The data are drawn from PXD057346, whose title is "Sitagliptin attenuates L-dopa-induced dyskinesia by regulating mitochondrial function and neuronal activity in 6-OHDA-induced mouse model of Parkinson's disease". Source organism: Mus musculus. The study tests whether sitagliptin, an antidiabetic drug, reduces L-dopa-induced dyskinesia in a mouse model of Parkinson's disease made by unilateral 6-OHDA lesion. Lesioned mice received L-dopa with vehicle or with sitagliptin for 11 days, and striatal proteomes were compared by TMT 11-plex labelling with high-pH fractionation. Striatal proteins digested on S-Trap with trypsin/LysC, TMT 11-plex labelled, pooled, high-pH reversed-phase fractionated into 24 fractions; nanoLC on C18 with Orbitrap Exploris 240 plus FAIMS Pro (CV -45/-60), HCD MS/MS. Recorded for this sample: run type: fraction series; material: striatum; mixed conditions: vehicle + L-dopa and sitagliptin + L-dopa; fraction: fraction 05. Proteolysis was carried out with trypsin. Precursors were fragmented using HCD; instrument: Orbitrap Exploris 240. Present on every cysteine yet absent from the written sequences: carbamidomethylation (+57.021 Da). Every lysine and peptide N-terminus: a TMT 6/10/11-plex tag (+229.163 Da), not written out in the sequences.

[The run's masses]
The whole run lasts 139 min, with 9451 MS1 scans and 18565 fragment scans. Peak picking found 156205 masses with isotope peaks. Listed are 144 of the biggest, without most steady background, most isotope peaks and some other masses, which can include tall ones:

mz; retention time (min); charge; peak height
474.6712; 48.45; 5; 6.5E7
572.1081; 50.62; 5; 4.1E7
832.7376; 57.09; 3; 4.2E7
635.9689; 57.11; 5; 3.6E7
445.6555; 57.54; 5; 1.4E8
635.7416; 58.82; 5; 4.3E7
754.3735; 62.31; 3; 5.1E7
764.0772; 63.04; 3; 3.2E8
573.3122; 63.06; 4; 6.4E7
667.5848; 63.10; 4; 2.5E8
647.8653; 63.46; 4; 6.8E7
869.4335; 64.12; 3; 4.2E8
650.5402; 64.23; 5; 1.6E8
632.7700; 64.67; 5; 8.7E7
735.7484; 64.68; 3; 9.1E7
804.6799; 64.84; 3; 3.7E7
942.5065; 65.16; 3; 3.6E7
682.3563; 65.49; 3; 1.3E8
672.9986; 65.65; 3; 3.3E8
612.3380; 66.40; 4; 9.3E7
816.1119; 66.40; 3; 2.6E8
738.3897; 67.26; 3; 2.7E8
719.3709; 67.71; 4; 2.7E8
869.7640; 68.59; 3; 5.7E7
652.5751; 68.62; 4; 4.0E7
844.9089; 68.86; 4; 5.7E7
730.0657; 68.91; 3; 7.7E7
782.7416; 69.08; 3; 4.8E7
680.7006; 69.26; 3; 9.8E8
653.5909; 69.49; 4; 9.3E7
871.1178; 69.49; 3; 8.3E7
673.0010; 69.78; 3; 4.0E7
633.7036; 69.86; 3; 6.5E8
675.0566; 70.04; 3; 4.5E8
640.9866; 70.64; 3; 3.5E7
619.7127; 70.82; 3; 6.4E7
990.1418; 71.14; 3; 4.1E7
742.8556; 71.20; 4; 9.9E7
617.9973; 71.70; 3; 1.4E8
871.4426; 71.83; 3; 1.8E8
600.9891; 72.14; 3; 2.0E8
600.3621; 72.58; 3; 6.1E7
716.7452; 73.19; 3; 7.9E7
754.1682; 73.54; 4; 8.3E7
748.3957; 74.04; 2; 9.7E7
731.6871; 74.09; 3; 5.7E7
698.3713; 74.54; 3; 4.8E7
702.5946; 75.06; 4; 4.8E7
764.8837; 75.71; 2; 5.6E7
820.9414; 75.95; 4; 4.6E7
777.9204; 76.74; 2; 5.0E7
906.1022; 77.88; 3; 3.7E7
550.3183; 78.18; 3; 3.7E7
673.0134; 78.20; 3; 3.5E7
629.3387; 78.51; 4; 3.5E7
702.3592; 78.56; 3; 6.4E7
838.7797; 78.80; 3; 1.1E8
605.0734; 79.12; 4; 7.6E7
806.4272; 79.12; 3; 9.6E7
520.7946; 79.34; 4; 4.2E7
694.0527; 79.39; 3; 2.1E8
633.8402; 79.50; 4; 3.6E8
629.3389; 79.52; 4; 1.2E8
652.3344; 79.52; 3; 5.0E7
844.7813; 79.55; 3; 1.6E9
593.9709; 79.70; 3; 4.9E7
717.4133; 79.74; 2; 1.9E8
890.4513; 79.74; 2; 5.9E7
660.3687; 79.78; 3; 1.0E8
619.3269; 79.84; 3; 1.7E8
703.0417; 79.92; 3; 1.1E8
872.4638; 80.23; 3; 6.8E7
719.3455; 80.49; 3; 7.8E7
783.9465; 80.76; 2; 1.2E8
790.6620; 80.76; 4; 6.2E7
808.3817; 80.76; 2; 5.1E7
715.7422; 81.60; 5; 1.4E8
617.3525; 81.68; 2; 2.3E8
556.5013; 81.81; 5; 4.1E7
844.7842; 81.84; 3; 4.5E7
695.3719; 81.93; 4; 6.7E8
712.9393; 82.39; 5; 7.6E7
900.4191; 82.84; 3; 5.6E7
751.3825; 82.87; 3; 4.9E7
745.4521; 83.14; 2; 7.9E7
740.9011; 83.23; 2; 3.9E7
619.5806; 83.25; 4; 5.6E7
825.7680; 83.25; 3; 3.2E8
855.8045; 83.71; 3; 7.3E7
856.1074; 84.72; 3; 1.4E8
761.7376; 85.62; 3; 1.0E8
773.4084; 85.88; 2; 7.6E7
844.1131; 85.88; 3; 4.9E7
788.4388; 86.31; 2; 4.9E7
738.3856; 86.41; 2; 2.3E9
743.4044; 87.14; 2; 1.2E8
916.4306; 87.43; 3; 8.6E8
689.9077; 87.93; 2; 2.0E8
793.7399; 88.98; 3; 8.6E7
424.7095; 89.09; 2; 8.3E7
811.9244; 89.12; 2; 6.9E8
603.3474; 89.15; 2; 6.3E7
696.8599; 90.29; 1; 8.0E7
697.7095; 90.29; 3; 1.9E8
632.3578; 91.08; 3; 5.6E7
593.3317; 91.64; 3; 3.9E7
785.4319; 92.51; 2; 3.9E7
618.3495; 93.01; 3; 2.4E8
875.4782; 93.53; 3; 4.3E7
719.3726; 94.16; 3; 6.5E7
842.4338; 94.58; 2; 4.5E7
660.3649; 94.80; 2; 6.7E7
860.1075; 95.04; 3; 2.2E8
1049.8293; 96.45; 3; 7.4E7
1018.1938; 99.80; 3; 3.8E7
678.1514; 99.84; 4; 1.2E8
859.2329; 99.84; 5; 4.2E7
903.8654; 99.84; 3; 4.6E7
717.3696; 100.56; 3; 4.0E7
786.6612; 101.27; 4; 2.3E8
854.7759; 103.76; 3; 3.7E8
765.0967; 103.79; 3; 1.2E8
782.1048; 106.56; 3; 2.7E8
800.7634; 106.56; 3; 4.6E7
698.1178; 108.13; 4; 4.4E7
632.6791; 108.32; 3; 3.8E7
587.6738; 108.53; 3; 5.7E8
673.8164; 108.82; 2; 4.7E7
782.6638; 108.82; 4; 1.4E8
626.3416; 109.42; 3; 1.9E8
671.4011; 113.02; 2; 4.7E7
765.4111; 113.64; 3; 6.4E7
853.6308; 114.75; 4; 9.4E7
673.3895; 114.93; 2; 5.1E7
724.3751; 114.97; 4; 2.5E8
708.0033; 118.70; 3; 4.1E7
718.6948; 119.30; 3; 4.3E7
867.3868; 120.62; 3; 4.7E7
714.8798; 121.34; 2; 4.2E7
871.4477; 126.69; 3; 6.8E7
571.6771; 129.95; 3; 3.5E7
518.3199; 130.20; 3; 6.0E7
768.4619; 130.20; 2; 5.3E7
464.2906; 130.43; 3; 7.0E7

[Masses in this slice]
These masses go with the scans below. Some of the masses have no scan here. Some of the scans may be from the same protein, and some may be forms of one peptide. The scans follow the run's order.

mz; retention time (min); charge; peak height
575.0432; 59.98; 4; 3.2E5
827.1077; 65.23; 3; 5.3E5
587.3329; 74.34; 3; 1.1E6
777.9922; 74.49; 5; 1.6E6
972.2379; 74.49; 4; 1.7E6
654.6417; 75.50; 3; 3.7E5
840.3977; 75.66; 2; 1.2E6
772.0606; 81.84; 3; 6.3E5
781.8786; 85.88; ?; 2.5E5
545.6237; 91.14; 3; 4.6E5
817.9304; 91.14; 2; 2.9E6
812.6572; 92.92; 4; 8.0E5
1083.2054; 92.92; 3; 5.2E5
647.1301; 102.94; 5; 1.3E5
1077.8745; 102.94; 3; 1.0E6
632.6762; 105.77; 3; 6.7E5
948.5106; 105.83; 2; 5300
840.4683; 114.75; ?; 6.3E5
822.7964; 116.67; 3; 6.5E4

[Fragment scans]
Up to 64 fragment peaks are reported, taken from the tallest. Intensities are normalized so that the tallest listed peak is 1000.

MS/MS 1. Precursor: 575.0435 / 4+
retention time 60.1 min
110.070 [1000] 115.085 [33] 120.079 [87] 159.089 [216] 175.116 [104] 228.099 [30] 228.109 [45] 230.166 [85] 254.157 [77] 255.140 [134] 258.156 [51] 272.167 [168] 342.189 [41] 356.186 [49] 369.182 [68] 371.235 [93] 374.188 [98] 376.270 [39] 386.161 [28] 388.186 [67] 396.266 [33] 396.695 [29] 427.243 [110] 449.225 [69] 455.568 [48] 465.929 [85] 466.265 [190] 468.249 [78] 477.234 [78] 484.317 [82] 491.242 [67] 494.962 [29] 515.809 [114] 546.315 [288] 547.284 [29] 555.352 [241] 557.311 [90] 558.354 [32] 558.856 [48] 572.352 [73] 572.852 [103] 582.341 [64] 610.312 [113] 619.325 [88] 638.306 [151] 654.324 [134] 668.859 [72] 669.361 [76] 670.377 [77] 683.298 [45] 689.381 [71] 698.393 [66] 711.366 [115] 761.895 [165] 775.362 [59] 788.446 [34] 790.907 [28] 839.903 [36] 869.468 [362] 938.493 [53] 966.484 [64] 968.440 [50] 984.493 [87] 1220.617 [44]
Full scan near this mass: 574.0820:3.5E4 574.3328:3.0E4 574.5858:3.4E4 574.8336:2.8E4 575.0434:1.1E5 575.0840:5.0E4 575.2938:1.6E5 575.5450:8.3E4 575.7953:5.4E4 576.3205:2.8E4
Marked peaks: 175.12: y1, 272.17: y2, 371.24: y3, 484.32: y4, 555.35: y5, 670.38: y6, 869.47: y8, 984.49: y9, 619.33: y11++, 668.86: y12++, 761.90: y13++, 491.24: b3, 638.31: b4, 775.36: b5, 388.19: b5++, 254.16: y2-H2O, 255.14: y2-NH3, 966.48: y9-H2O, 1220.62: y11-NH3, 427.24: b3-CH4SO, 711.37: b5-CH4SO, 610.31: a4, 369.18: int. PRD, 386.16: int. AQDA, 468.25: int. VPRD, 683.30: int. PRDAQD, 110.07: immonium H, 120.08: immonium F, 159.09: immonium W, 230.17: intact tag, 669.36: y12++ iso1
First choice: M(ox)GGFHWVPRDAQDALVPR
Certainty: high
From: Transcription elongation factor A protein-like 3 (Tceal3, Q8R0A5) (or a close relative)

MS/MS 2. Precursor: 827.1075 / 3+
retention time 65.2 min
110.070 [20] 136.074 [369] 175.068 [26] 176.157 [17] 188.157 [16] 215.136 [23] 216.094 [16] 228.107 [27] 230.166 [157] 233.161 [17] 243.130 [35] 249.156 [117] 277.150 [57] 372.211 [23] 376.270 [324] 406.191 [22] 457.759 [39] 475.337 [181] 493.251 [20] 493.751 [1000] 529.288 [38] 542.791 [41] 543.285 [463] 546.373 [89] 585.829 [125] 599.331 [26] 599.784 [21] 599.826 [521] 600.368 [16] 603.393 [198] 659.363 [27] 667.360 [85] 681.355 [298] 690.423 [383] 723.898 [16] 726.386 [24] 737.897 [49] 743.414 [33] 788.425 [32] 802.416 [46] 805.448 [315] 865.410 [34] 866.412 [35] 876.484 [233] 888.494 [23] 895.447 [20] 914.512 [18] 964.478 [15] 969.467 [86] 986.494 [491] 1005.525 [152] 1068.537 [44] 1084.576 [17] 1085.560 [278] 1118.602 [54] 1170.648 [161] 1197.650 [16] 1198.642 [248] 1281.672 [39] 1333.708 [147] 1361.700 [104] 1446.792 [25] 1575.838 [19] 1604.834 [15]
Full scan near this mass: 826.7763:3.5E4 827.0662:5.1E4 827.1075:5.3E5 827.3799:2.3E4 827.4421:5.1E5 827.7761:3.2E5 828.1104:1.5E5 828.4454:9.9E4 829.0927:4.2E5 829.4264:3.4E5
Marked peaks: 376.27: y1, 475.34: y2, 546.37: y3, 603.39: y4, 690.42: y5, 805.45: y6, 876.48: y7, 1005.53: y8, 1118.60: y9, 1281.67: y10, 743.41: b4, 372.21: b4++, 986.49: b7, 493.75: b7++, 1085.56: b8, 543.29: b8++, 1198.64: b9, 599.83: b9++, 1361.70: b10, 681.36: b10++, 737.90: b11++, 802.42: b12++, 895.45: b14++, 788.43: y6-NH3, 726.39: b4-NH3, 969.47: b7-NH3, 1068.54: b8-NH3, 1170.65: a9, 1333.71: a10, 215.14: int. IE-CO, 216.09: int. SGA, 243.13: int. IE, 249.16: int. IY-CO, 277.15: int. IY, 406.19: int. YIE, 136.07: immonium Y, 230.17: intact tag
First choice: ERVEAGDVIYIEAN(deam)SGAVK
Certainty: high
From: RuvB-like 1 (Ruvbl1, P60122)

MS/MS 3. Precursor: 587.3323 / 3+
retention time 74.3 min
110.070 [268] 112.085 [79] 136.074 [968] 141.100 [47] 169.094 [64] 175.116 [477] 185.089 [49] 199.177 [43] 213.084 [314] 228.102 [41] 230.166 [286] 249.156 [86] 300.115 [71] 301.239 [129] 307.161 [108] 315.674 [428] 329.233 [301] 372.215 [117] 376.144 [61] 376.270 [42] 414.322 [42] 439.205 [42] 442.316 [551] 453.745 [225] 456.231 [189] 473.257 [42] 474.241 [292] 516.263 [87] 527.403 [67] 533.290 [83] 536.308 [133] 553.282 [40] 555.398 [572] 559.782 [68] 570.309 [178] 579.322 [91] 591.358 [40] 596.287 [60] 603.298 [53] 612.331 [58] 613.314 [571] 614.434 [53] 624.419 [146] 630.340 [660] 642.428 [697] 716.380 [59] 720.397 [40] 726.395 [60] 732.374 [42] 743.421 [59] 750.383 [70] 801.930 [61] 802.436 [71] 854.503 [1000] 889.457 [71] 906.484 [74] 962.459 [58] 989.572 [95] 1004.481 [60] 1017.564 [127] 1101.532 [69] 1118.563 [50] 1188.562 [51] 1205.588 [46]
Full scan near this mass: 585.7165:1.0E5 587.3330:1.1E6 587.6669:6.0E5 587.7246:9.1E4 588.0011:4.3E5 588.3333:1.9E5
Marked peaks: 175.12: y1, 533.29: y4, 630.34: y5, 315.67: y5++, 743.42: y6, 372.22: y6++, 906.48: y7, 453.75: y7++, 1118.56: y9, 559.78: y9++, 1205.59: y10, 603.30: y10++, 716.38: y12++, 329.23: b1, 442.32: b2, 555.40: b3, 642.43: b4, 854.50: b6, 1017.56: b7, 516.26: y4-NH3, 613.31: y5-NH3, 307.16: y5-NH3++, 726.40: y6-NH3, 889.46: y7-NH3, 1004.48: y8-NH3, 1101.53: y9-NH3, 1188.56: y10-NH3, 624.42: b4-H2O, 301.24: a1, 414.32: a2, 527.40: a3, 614.43: a4, 989.57: a7, 141.10: int. PA-CO, 169.09: int. PA, 185.09: int. SP, 213.08: int. PD, 300.12: int. SPD, 376.14: int. PDY, 456.23: int. PAMR, 112.09: immonium R-NH3, 136.07: immonium Y, 230.17: intact tag
First choice: VLLSPDYLPAMRR
Certainty: high
From: E3 ubiquitin-protein ligase HUWE1 (Huwe1, Q7TMY8)

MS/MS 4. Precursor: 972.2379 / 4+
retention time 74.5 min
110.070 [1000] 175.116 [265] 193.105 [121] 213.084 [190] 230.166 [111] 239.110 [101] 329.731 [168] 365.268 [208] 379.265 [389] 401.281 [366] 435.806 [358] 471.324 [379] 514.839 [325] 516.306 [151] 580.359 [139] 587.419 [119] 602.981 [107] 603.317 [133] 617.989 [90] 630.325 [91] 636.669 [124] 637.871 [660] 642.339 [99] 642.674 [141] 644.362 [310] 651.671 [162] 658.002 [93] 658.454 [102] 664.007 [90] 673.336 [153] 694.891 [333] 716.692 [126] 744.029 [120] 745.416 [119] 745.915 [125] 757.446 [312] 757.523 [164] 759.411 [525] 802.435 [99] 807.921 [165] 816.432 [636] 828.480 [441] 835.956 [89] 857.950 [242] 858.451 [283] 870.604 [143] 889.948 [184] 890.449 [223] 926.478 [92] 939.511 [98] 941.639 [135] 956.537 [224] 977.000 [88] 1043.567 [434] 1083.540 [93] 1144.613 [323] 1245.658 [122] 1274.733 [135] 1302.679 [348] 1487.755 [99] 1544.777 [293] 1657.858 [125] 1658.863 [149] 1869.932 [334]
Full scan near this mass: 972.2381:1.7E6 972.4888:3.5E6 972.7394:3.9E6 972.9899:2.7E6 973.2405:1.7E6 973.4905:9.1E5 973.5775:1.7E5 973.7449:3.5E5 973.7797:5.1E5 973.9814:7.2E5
Marked peaks: 175.12: y1, 401.28: y3, 516.31: y4, 644.36: y5, 757.45: y6, 828.48: y7, 956.54: y8, 1043.57: y9, 1144.61: y10, 1245.66: y11, 1302.68: y12, 1487.76: y14, 1544.78: y15, 1657.86: y16, 1869.93: y18, 587.42: b1, 658.45: b2, 329.73: b2++, 757.52: b3, 379.27: b3++, 870.60: b4, 435.81: b4++, 941.64: b5, 471.32: b5++, 514.84: b6++, 580.36: b7++, 1274.73: b8, 637.87: b8++, 694.89: b9++, 759.41: b10++, 816.43: b11++, 889.95: b12++, 939.51: y8-NH3, 807.92: b11-NH3++, 213.08: int. PD, 239.11: int. HT, 110.07: immonium H, 230.17: intact tag, 890.45: b12++ iso1, 1658.86: y16 iso1
First choice: KAVLASMDNENM(ox)HTPDIGGQGTTSQAIQDIIR
Certainty: high
From: Isocitrate dehydrogenase [NAD] subunit gamma 1, mitochondrial (Idh3g, P70404)

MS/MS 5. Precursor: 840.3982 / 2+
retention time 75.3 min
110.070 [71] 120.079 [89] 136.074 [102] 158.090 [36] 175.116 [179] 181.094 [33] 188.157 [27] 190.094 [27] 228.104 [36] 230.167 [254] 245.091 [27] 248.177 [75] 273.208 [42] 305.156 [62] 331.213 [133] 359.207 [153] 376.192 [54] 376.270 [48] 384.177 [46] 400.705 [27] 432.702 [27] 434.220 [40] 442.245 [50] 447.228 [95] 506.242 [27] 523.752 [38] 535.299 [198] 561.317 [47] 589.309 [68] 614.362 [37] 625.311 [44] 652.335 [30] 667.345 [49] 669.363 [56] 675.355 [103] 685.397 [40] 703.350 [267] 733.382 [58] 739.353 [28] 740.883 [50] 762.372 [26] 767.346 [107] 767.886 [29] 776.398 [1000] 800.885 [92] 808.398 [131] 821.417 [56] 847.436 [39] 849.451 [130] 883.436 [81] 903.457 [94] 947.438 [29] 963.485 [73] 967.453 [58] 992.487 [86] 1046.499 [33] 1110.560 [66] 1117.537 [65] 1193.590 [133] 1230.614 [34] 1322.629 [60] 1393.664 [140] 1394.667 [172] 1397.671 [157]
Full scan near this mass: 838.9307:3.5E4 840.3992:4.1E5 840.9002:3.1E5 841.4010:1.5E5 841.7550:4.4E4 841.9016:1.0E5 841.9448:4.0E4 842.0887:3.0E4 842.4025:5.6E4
Marked peaks: 175.12: y1, 669.36: y5, 359.21: b1, 506.24: b2, 767.35: b4, 158.09: y1-NH3, 305.16: y2-NH3, 652.34: y5-NH3, 849.45: y7-CH4SO, 963.49: y8-CH4SO, 1110.56: y9-CH4SO, 442.25: b2-CH4SO, 589.31: b3-CH4SO, 703.35: b4-CH4SO, 947.44: b6-CH4SO, 331.21: a1, 625.31: a3, 739.35: a4, 808.40: precursor-CH4SO++, 120.08: immonium F, 136.07: immonium Y, 230.17: intact tag
First choice: EM(ox)FNPM(ox)YALFR
Certainty: high
From: E3 ubiquitin-protein ligase HUWE1 (Huwe1, Q7TMY8)

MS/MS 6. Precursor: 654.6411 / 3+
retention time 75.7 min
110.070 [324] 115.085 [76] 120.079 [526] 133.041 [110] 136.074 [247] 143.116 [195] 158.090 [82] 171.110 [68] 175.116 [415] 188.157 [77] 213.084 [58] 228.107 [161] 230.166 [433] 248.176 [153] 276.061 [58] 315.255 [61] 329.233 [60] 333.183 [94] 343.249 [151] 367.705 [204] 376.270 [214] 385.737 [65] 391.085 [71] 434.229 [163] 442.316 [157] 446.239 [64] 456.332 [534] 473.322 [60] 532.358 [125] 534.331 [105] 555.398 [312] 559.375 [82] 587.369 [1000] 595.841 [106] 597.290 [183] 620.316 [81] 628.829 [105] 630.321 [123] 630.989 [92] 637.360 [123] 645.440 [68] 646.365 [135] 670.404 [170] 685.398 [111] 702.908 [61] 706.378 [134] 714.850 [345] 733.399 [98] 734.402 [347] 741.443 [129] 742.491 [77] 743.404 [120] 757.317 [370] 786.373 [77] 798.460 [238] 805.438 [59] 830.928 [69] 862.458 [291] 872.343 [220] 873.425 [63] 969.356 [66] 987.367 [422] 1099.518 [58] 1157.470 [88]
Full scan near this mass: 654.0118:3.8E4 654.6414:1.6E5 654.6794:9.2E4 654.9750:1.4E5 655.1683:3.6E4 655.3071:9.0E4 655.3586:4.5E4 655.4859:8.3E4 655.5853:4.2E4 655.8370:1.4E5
Marked peaks: 175.12: y1, 333.18: y3, 434.23: y4, 597.29: y5, 757.32: y6, 872.34: y7, 987.37: y8, 1157.47: y10, 343.25: b1, 456.33: b2, 587.37: b3, 734.40: b4, 805.44: b5, 862.46: b6, 158.09: y1-NH3, 969.36: y8-H2O, 670.40: b4-CH4SO, 741.44: b5-CH4SO, 798.46: b6-CH4SO, 315.26: a1, 559.38: a3, 143.12: int. GI-CO, 171.11: int. GI, 276.06: int. DC, 391.09: int. DDC, 133.04: immonium C(cam), 136.07: immonium Y, 230.17: intact tag
First choice: LLMM(ox)AGIDDCYTSAR
Certainty: high
From: Small ribosomal subunit protein uS5 (Rps2, P25444)

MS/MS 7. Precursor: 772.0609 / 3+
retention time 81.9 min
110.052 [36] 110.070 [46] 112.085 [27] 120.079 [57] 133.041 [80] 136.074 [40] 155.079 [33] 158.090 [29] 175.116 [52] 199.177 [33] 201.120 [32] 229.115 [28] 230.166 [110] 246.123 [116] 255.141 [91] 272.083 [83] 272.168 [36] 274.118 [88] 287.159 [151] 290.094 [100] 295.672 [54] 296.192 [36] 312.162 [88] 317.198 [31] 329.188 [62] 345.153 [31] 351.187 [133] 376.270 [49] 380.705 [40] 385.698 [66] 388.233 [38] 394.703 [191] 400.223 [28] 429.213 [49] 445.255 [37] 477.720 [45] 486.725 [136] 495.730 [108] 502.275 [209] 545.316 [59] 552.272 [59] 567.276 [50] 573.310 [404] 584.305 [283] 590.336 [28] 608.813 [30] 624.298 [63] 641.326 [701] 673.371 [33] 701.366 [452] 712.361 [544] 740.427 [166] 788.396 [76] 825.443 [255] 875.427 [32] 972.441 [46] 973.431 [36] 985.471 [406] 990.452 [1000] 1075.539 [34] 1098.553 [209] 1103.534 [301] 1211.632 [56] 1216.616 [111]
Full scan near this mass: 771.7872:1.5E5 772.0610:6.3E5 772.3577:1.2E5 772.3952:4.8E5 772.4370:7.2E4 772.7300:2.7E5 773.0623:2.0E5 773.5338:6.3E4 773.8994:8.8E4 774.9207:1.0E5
Marked peaks: 175.12: y1, 272.17: y2, 329.19: y3, 400.22: y4, 584.31: y6, 641.33: y7, 712.36: y8, 825.44: y9, 985.47: y10, 1098.55: y11, 1211.63: y12, 317.20: b1, 388.23: b2, 445.26: b3, 502.28: b4, 573.31: b5, 701.37: b6, 788.40: b7, 875.43: b8, 990.45: b9, 1103.53: b10, 1216.62: b11, 158.09: y1-NH3, 255.14: y2-NH3, 312.16: y3-NH3, 567.28: y6-NH3, 624.30: y7-NH3, 972.44: b9-H2O, 973.43: b9-NH3, 545.32: a5, 673.37: a6, 1075.54: a10, 155.08: int. GP, 201.12: int. DL-CO, 229.12: int. DL, 246.12: int. LC-CO, 272.08: int. SSD-H2O, 274.12: int. LC, 290.09: int. SSD, 345.15: int. CLA, 112.09: immonium R-NH3, 133.04: immonium C(cam), 230.17: intact tag
First choice: SAGGAQSSDLLLCLAGPSAGPR
Certainty: high
From: Probable inactive tRNA-specific adenosine deaminase-like protein 3 (Adat3, Q6PAT0)

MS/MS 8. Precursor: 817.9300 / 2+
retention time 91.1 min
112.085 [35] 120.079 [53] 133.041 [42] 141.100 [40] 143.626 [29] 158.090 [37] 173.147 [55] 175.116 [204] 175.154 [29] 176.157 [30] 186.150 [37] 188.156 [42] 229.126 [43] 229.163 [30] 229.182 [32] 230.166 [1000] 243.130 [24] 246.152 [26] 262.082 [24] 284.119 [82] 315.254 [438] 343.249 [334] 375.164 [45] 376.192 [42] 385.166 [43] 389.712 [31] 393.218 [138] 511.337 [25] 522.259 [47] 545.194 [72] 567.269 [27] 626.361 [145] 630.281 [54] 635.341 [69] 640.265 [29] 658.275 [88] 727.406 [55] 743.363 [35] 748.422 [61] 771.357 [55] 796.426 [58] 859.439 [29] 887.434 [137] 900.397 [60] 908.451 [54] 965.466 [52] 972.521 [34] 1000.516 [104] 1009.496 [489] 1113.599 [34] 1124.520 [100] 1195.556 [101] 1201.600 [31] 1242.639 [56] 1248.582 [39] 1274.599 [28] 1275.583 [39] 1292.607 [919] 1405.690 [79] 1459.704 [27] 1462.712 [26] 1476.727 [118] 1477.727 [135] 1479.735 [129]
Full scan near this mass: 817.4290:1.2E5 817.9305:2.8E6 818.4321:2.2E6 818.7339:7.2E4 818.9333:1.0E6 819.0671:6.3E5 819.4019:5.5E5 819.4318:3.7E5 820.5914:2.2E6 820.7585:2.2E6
Marked peaks: 175.12: y1, 246.15: y2, 393.22: y3, 522.26: y4, 635.34: y5, 748.42: y6, 908.45: y7, 1009.50: y8, 1124.52: y9, 1195.56: y10, 1292.61: y11, 343.25: b1, 511.34: b3, 626.36: b4, 727.41: b5, 887.43: b6, 1000.52: b7, 1113.60: b8, 1242.64: b9, 158.09: y1-NH3, 229.13: y2-NH3, 376.19: y3-NH3, 1274.60: y11-H2O, 1275.58: y11-NH3, 315.25: a1, 859.44: a6, 972.52: a7, 243.13: int. LE, 262.08: int. TC, 284.12: int. PAD, 375.16: int. TCL, 385.17: int. PADT, 545.19: int. PADTC, 658.28: int. PADTCL, 112.09: immonium R-NH3, 120.08: immonium F, 133.04: immonium C(cam), 230.17: intact tag
First choice: LPADTCLLEFAR
Certainty: high
From: Lysophosphatidylcholine acyltransferase 1 (Lpcat1, Q3TFD2)

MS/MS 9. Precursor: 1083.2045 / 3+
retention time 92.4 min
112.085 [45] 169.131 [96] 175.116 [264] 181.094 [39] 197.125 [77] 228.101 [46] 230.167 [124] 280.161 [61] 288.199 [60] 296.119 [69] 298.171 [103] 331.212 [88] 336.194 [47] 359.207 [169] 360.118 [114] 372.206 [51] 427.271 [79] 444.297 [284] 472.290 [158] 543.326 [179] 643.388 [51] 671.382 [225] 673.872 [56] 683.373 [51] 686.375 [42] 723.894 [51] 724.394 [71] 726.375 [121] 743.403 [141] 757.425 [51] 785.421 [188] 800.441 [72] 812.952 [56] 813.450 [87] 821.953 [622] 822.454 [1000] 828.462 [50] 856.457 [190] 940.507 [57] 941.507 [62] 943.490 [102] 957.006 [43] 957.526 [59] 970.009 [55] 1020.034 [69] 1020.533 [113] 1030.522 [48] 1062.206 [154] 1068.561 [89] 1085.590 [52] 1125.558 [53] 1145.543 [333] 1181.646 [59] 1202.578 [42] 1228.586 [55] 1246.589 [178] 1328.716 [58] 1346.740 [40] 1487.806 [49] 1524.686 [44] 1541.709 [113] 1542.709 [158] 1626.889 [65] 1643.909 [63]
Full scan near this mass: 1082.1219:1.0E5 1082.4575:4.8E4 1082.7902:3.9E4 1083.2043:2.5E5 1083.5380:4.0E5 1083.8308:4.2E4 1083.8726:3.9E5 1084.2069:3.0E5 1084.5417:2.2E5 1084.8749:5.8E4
Marked peaks: 175.12: y1, 444.30: y3, 280.16: y4++, 743.40: y6, 372.21: y6++, 957.53: y8, 1085.59: y9, 723.89: y12++, 821.95: y14++, 359.21: b1, 472.29: b2, 543.33: b3, 671.38: b4, 785.42: b5, 856.46: b6, 943.49: b7, 1030.52: b8, 1145.54: b9, 1246.59: b10, 427.27: y3-NH3, 726.38: y6-NH3, 940.51: y8-NH3, 1068.56: y9-NH3, 1181.65: y10-NH3, 1328.72: y11-NH3, 812.95: y14-H2O++, 1228.59: b10-H2O, 1541.71: b13-CH4SO, 331.21: a1, 643.39: a4, 757.43: a5, 828.46: a6, 169.13: int. PV-CO, 197.13: int. PV, 298.17: int. PVT, 360.12: int. PM(ox)D, 686.38: int. PVTFIQ, 112.09: immonium R-NH3, 230.17: intact tag, 724.39: y12++ iso1, 813.45: y14-H2O++ iso1, 822.45: y14++ iso1, 941.51: y8-NH3 iso1, 1542.71: b13-CH4SO iso1
First choice: ELAQNASSDTPM(ox)DPVTFIQTLPSDLRR
Certainty: high
From: E3 ubiquitin-protein ligase HUWE1 (Huwe1, Q7TMY8)

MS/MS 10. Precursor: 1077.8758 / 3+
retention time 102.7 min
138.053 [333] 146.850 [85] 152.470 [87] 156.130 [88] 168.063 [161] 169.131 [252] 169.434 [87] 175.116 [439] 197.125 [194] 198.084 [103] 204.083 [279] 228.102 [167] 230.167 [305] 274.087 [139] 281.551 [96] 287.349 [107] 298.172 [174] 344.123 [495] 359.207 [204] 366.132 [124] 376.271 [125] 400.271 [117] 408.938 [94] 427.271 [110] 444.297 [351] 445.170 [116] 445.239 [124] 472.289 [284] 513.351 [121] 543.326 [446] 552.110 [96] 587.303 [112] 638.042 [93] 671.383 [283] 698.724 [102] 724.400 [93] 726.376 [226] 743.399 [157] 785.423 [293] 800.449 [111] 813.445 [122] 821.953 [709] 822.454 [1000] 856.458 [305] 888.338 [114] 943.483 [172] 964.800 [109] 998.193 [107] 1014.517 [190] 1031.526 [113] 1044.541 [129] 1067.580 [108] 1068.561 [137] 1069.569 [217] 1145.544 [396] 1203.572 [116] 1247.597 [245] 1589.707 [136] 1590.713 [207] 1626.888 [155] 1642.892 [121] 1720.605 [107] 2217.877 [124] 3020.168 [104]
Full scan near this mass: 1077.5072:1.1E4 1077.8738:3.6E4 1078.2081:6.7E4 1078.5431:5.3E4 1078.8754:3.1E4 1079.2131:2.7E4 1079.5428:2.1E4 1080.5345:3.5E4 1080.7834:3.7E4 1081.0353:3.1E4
Against scan 9, this peptide measures about 15.99 Da lighter. The peaks in common include scan 9's b5, b6, b7, b9, y1, y3, y6 and y14++.
Marked peaks: 175.12: y1, 444.30: y3, 743.40: y6, 1642.89: y14, 821.95: y14++, 359.21: b1, 472.29: b2, 543.33: b3, 671.38: b4, 785.42: b5, 856.46: b6, 943.48: b7, 1145.54: b9, 1589.71: b13, 427.27: y3-NH3, 726.38: y6-NH3, 1067.58: y9-H2O, 1068.56: y9-NH3, 813.45: y14-NH3++, 298.17: int. PVT, 344.12: int. PMD, 445.17: int. DTPM, 445.24: int. PVTF, 230.17: intact tag, 822.45: y14++ iso1, 1590.71: b13 iso1
First choice: ELAQNASSDTPMDPVTFIQTLPSDLRR
Certainty: fairly high
From: E3 ubiquitin-protein ligase HUWE1 (Huwe1, Q7TMY8)

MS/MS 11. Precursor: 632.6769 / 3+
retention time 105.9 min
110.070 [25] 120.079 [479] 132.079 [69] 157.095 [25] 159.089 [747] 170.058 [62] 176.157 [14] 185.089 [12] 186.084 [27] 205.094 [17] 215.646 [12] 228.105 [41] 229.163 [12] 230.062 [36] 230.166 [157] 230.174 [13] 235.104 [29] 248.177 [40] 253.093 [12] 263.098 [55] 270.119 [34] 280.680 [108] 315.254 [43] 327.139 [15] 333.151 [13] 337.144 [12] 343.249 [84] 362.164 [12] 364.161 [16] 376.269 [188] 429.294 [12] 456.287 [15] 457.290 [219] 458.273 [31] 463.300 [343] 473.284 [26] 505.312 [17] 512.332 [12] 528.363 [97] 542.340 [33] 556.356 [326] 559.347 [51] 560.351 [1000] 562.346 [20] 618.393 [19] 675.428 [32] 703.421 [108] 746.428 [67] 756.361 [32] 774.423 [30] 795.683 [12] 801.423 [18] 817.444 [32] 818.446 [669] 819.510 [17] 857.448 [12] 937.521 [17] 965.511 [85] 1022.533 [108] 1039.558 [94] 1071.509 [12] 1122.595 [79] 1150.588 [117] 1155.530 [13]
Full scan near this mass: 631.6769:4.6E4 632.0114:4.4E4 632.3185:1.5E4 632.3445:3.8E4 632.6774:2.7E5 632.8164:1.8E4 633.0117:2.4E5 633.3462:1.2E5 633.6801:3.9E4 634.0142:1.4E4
Marked peaks: 376.27: y1, 463.30: y2, 560.35: y3, 280.68: y3++, 746.43: y4, 343.25: b1, 457.29: b2, 556.36: b3, 703.42: b4, 818.45: b5, 965.51: b6, 1022.53: b7, 1150.59: b8, 542.34: y3-H2O, 801.42: b5-NH3, 315.25: a1, 429.29: a2, 528.36: a3, 675.43: a4, 937.52: a6, 1122.60: a8, 157.10: int. PS-CO, 185.09: int. PS, 186.08: int. GQ, 205.09: int. FG, 235.10: int. FD-CO, 263.10: int. FD, 333.15: int. FGQ, 362.16: int. VFD, 120.08: immonium F, 159.09: immonium W, 230.17: intact tag
First choice: INVFDFGQWPSK
Certainty: high
From: NFX1-type zinc finger-containing protein 1 (Znfx1, Q8R151)

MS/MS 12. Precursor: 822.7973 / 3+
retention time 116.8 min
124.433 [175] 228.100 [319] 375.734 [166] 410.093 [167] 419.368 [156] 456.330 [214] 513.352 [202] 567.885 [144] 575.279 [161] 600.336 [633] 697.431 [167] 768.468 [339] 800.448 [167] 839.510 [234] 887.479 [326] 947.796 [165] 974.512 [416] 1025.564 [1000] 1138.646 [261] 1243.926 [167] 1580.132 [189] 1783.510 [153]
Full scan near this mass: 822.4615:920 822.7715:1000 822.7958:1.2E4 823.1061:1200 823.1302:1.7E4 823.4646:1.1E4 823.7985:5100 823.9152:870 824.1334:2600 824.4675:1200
Marked peaks: 600.34: y5, 800.45: y7, 887.48: y8, 974.51: y9, 456.33: b2, 513.35: b3, 697.43: b5, 768.47: b6, 839.51: b7, 1025.56: b9, 1138.65: b10
First choice: LLGPSAAADILQLSSSLPLQSR
Certainty: high
From: E3 ubiquitin-protein ligase HUWE1 (Huwe1, Q7TMY8)

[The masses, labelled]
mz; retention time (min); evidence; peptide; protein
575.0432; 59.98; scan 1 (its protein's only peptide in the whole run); M(ox)GGFHWVPRDAQDALVPR; Tceal3 (or a close relative) (rests on one peptide)
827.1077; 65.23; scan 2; ERVEAGDVIYIEAN(deam)SGAVK; Ruvbl1
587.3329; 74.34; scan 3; VLLSPDYLPAMRR; Huwe1
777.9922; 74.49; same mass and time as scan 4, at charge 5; KAVLASMDNENM(ox)HTPDIGGQGTTSQAIQDIIR; Idh3g
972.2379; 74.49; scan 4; KAVLASMDNENM(ox)HTPDIGGQGTTSQAIQDIIR; Idh3g
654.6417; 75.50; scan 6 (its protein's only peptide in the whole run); LLMM(ox)AGIDDCYTSAR; Rps2 (rests on one peptide)
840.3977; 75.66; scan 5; EM(ox)FNPM(ox)YALFR; Huwe1
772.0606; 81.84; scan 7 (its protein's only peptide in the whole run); SAGGAQSSDLLLCLAGPSAGPR; Adat3 (rests on one peptide)
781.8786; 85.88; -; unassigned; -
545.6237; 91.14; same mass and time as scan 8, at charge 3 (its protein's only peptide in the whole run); LPADTCLLEFAR; Lpcat1 (rests on one peptide)
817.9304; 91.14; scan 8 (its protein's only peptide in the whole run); LPADTCLLEFAR; Lpcat1 (rests on one peptide)
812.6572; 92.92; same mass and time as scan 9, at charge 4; ELAQNASSDTPM(ox)DPVTFIQTLPSDLRR; Huwe1
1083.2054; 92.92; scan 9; ELAQNASSDTPM(ox)DPVTFIQTLPSDLRR; Huwe1
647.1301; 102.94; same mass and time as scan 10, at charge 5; ELAQNASSDTPMDPVTFIQTLPSDLRR; Huwe1
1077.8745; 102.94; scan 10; ELAQNASSDTPMDPVTFIQTLPSDLRR; Huwe1
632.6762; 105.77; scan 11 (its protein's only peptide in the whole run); INVFDFGQWPSK; Znfx1 (rests on one peptide)
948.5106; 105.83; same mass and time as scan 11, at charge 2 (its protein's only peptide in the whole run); INVFDFGQWPSK; Znfx1 (rests on one peptide)
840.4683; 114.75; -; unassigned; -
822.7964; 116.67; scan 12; LLGPSAAADILQLSSSLPLQSR; Huwe1

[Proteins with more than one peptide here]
- Scans 3, 5, 9, 10 and 12: 4 peptides of E3 ubiquitin-protein ligase HUWE1 (Huwe1, Q7TMY8). These scans cover residues 633-645, 2580-2601, 3045-3071 and 4075-4085 of its 4377 residues.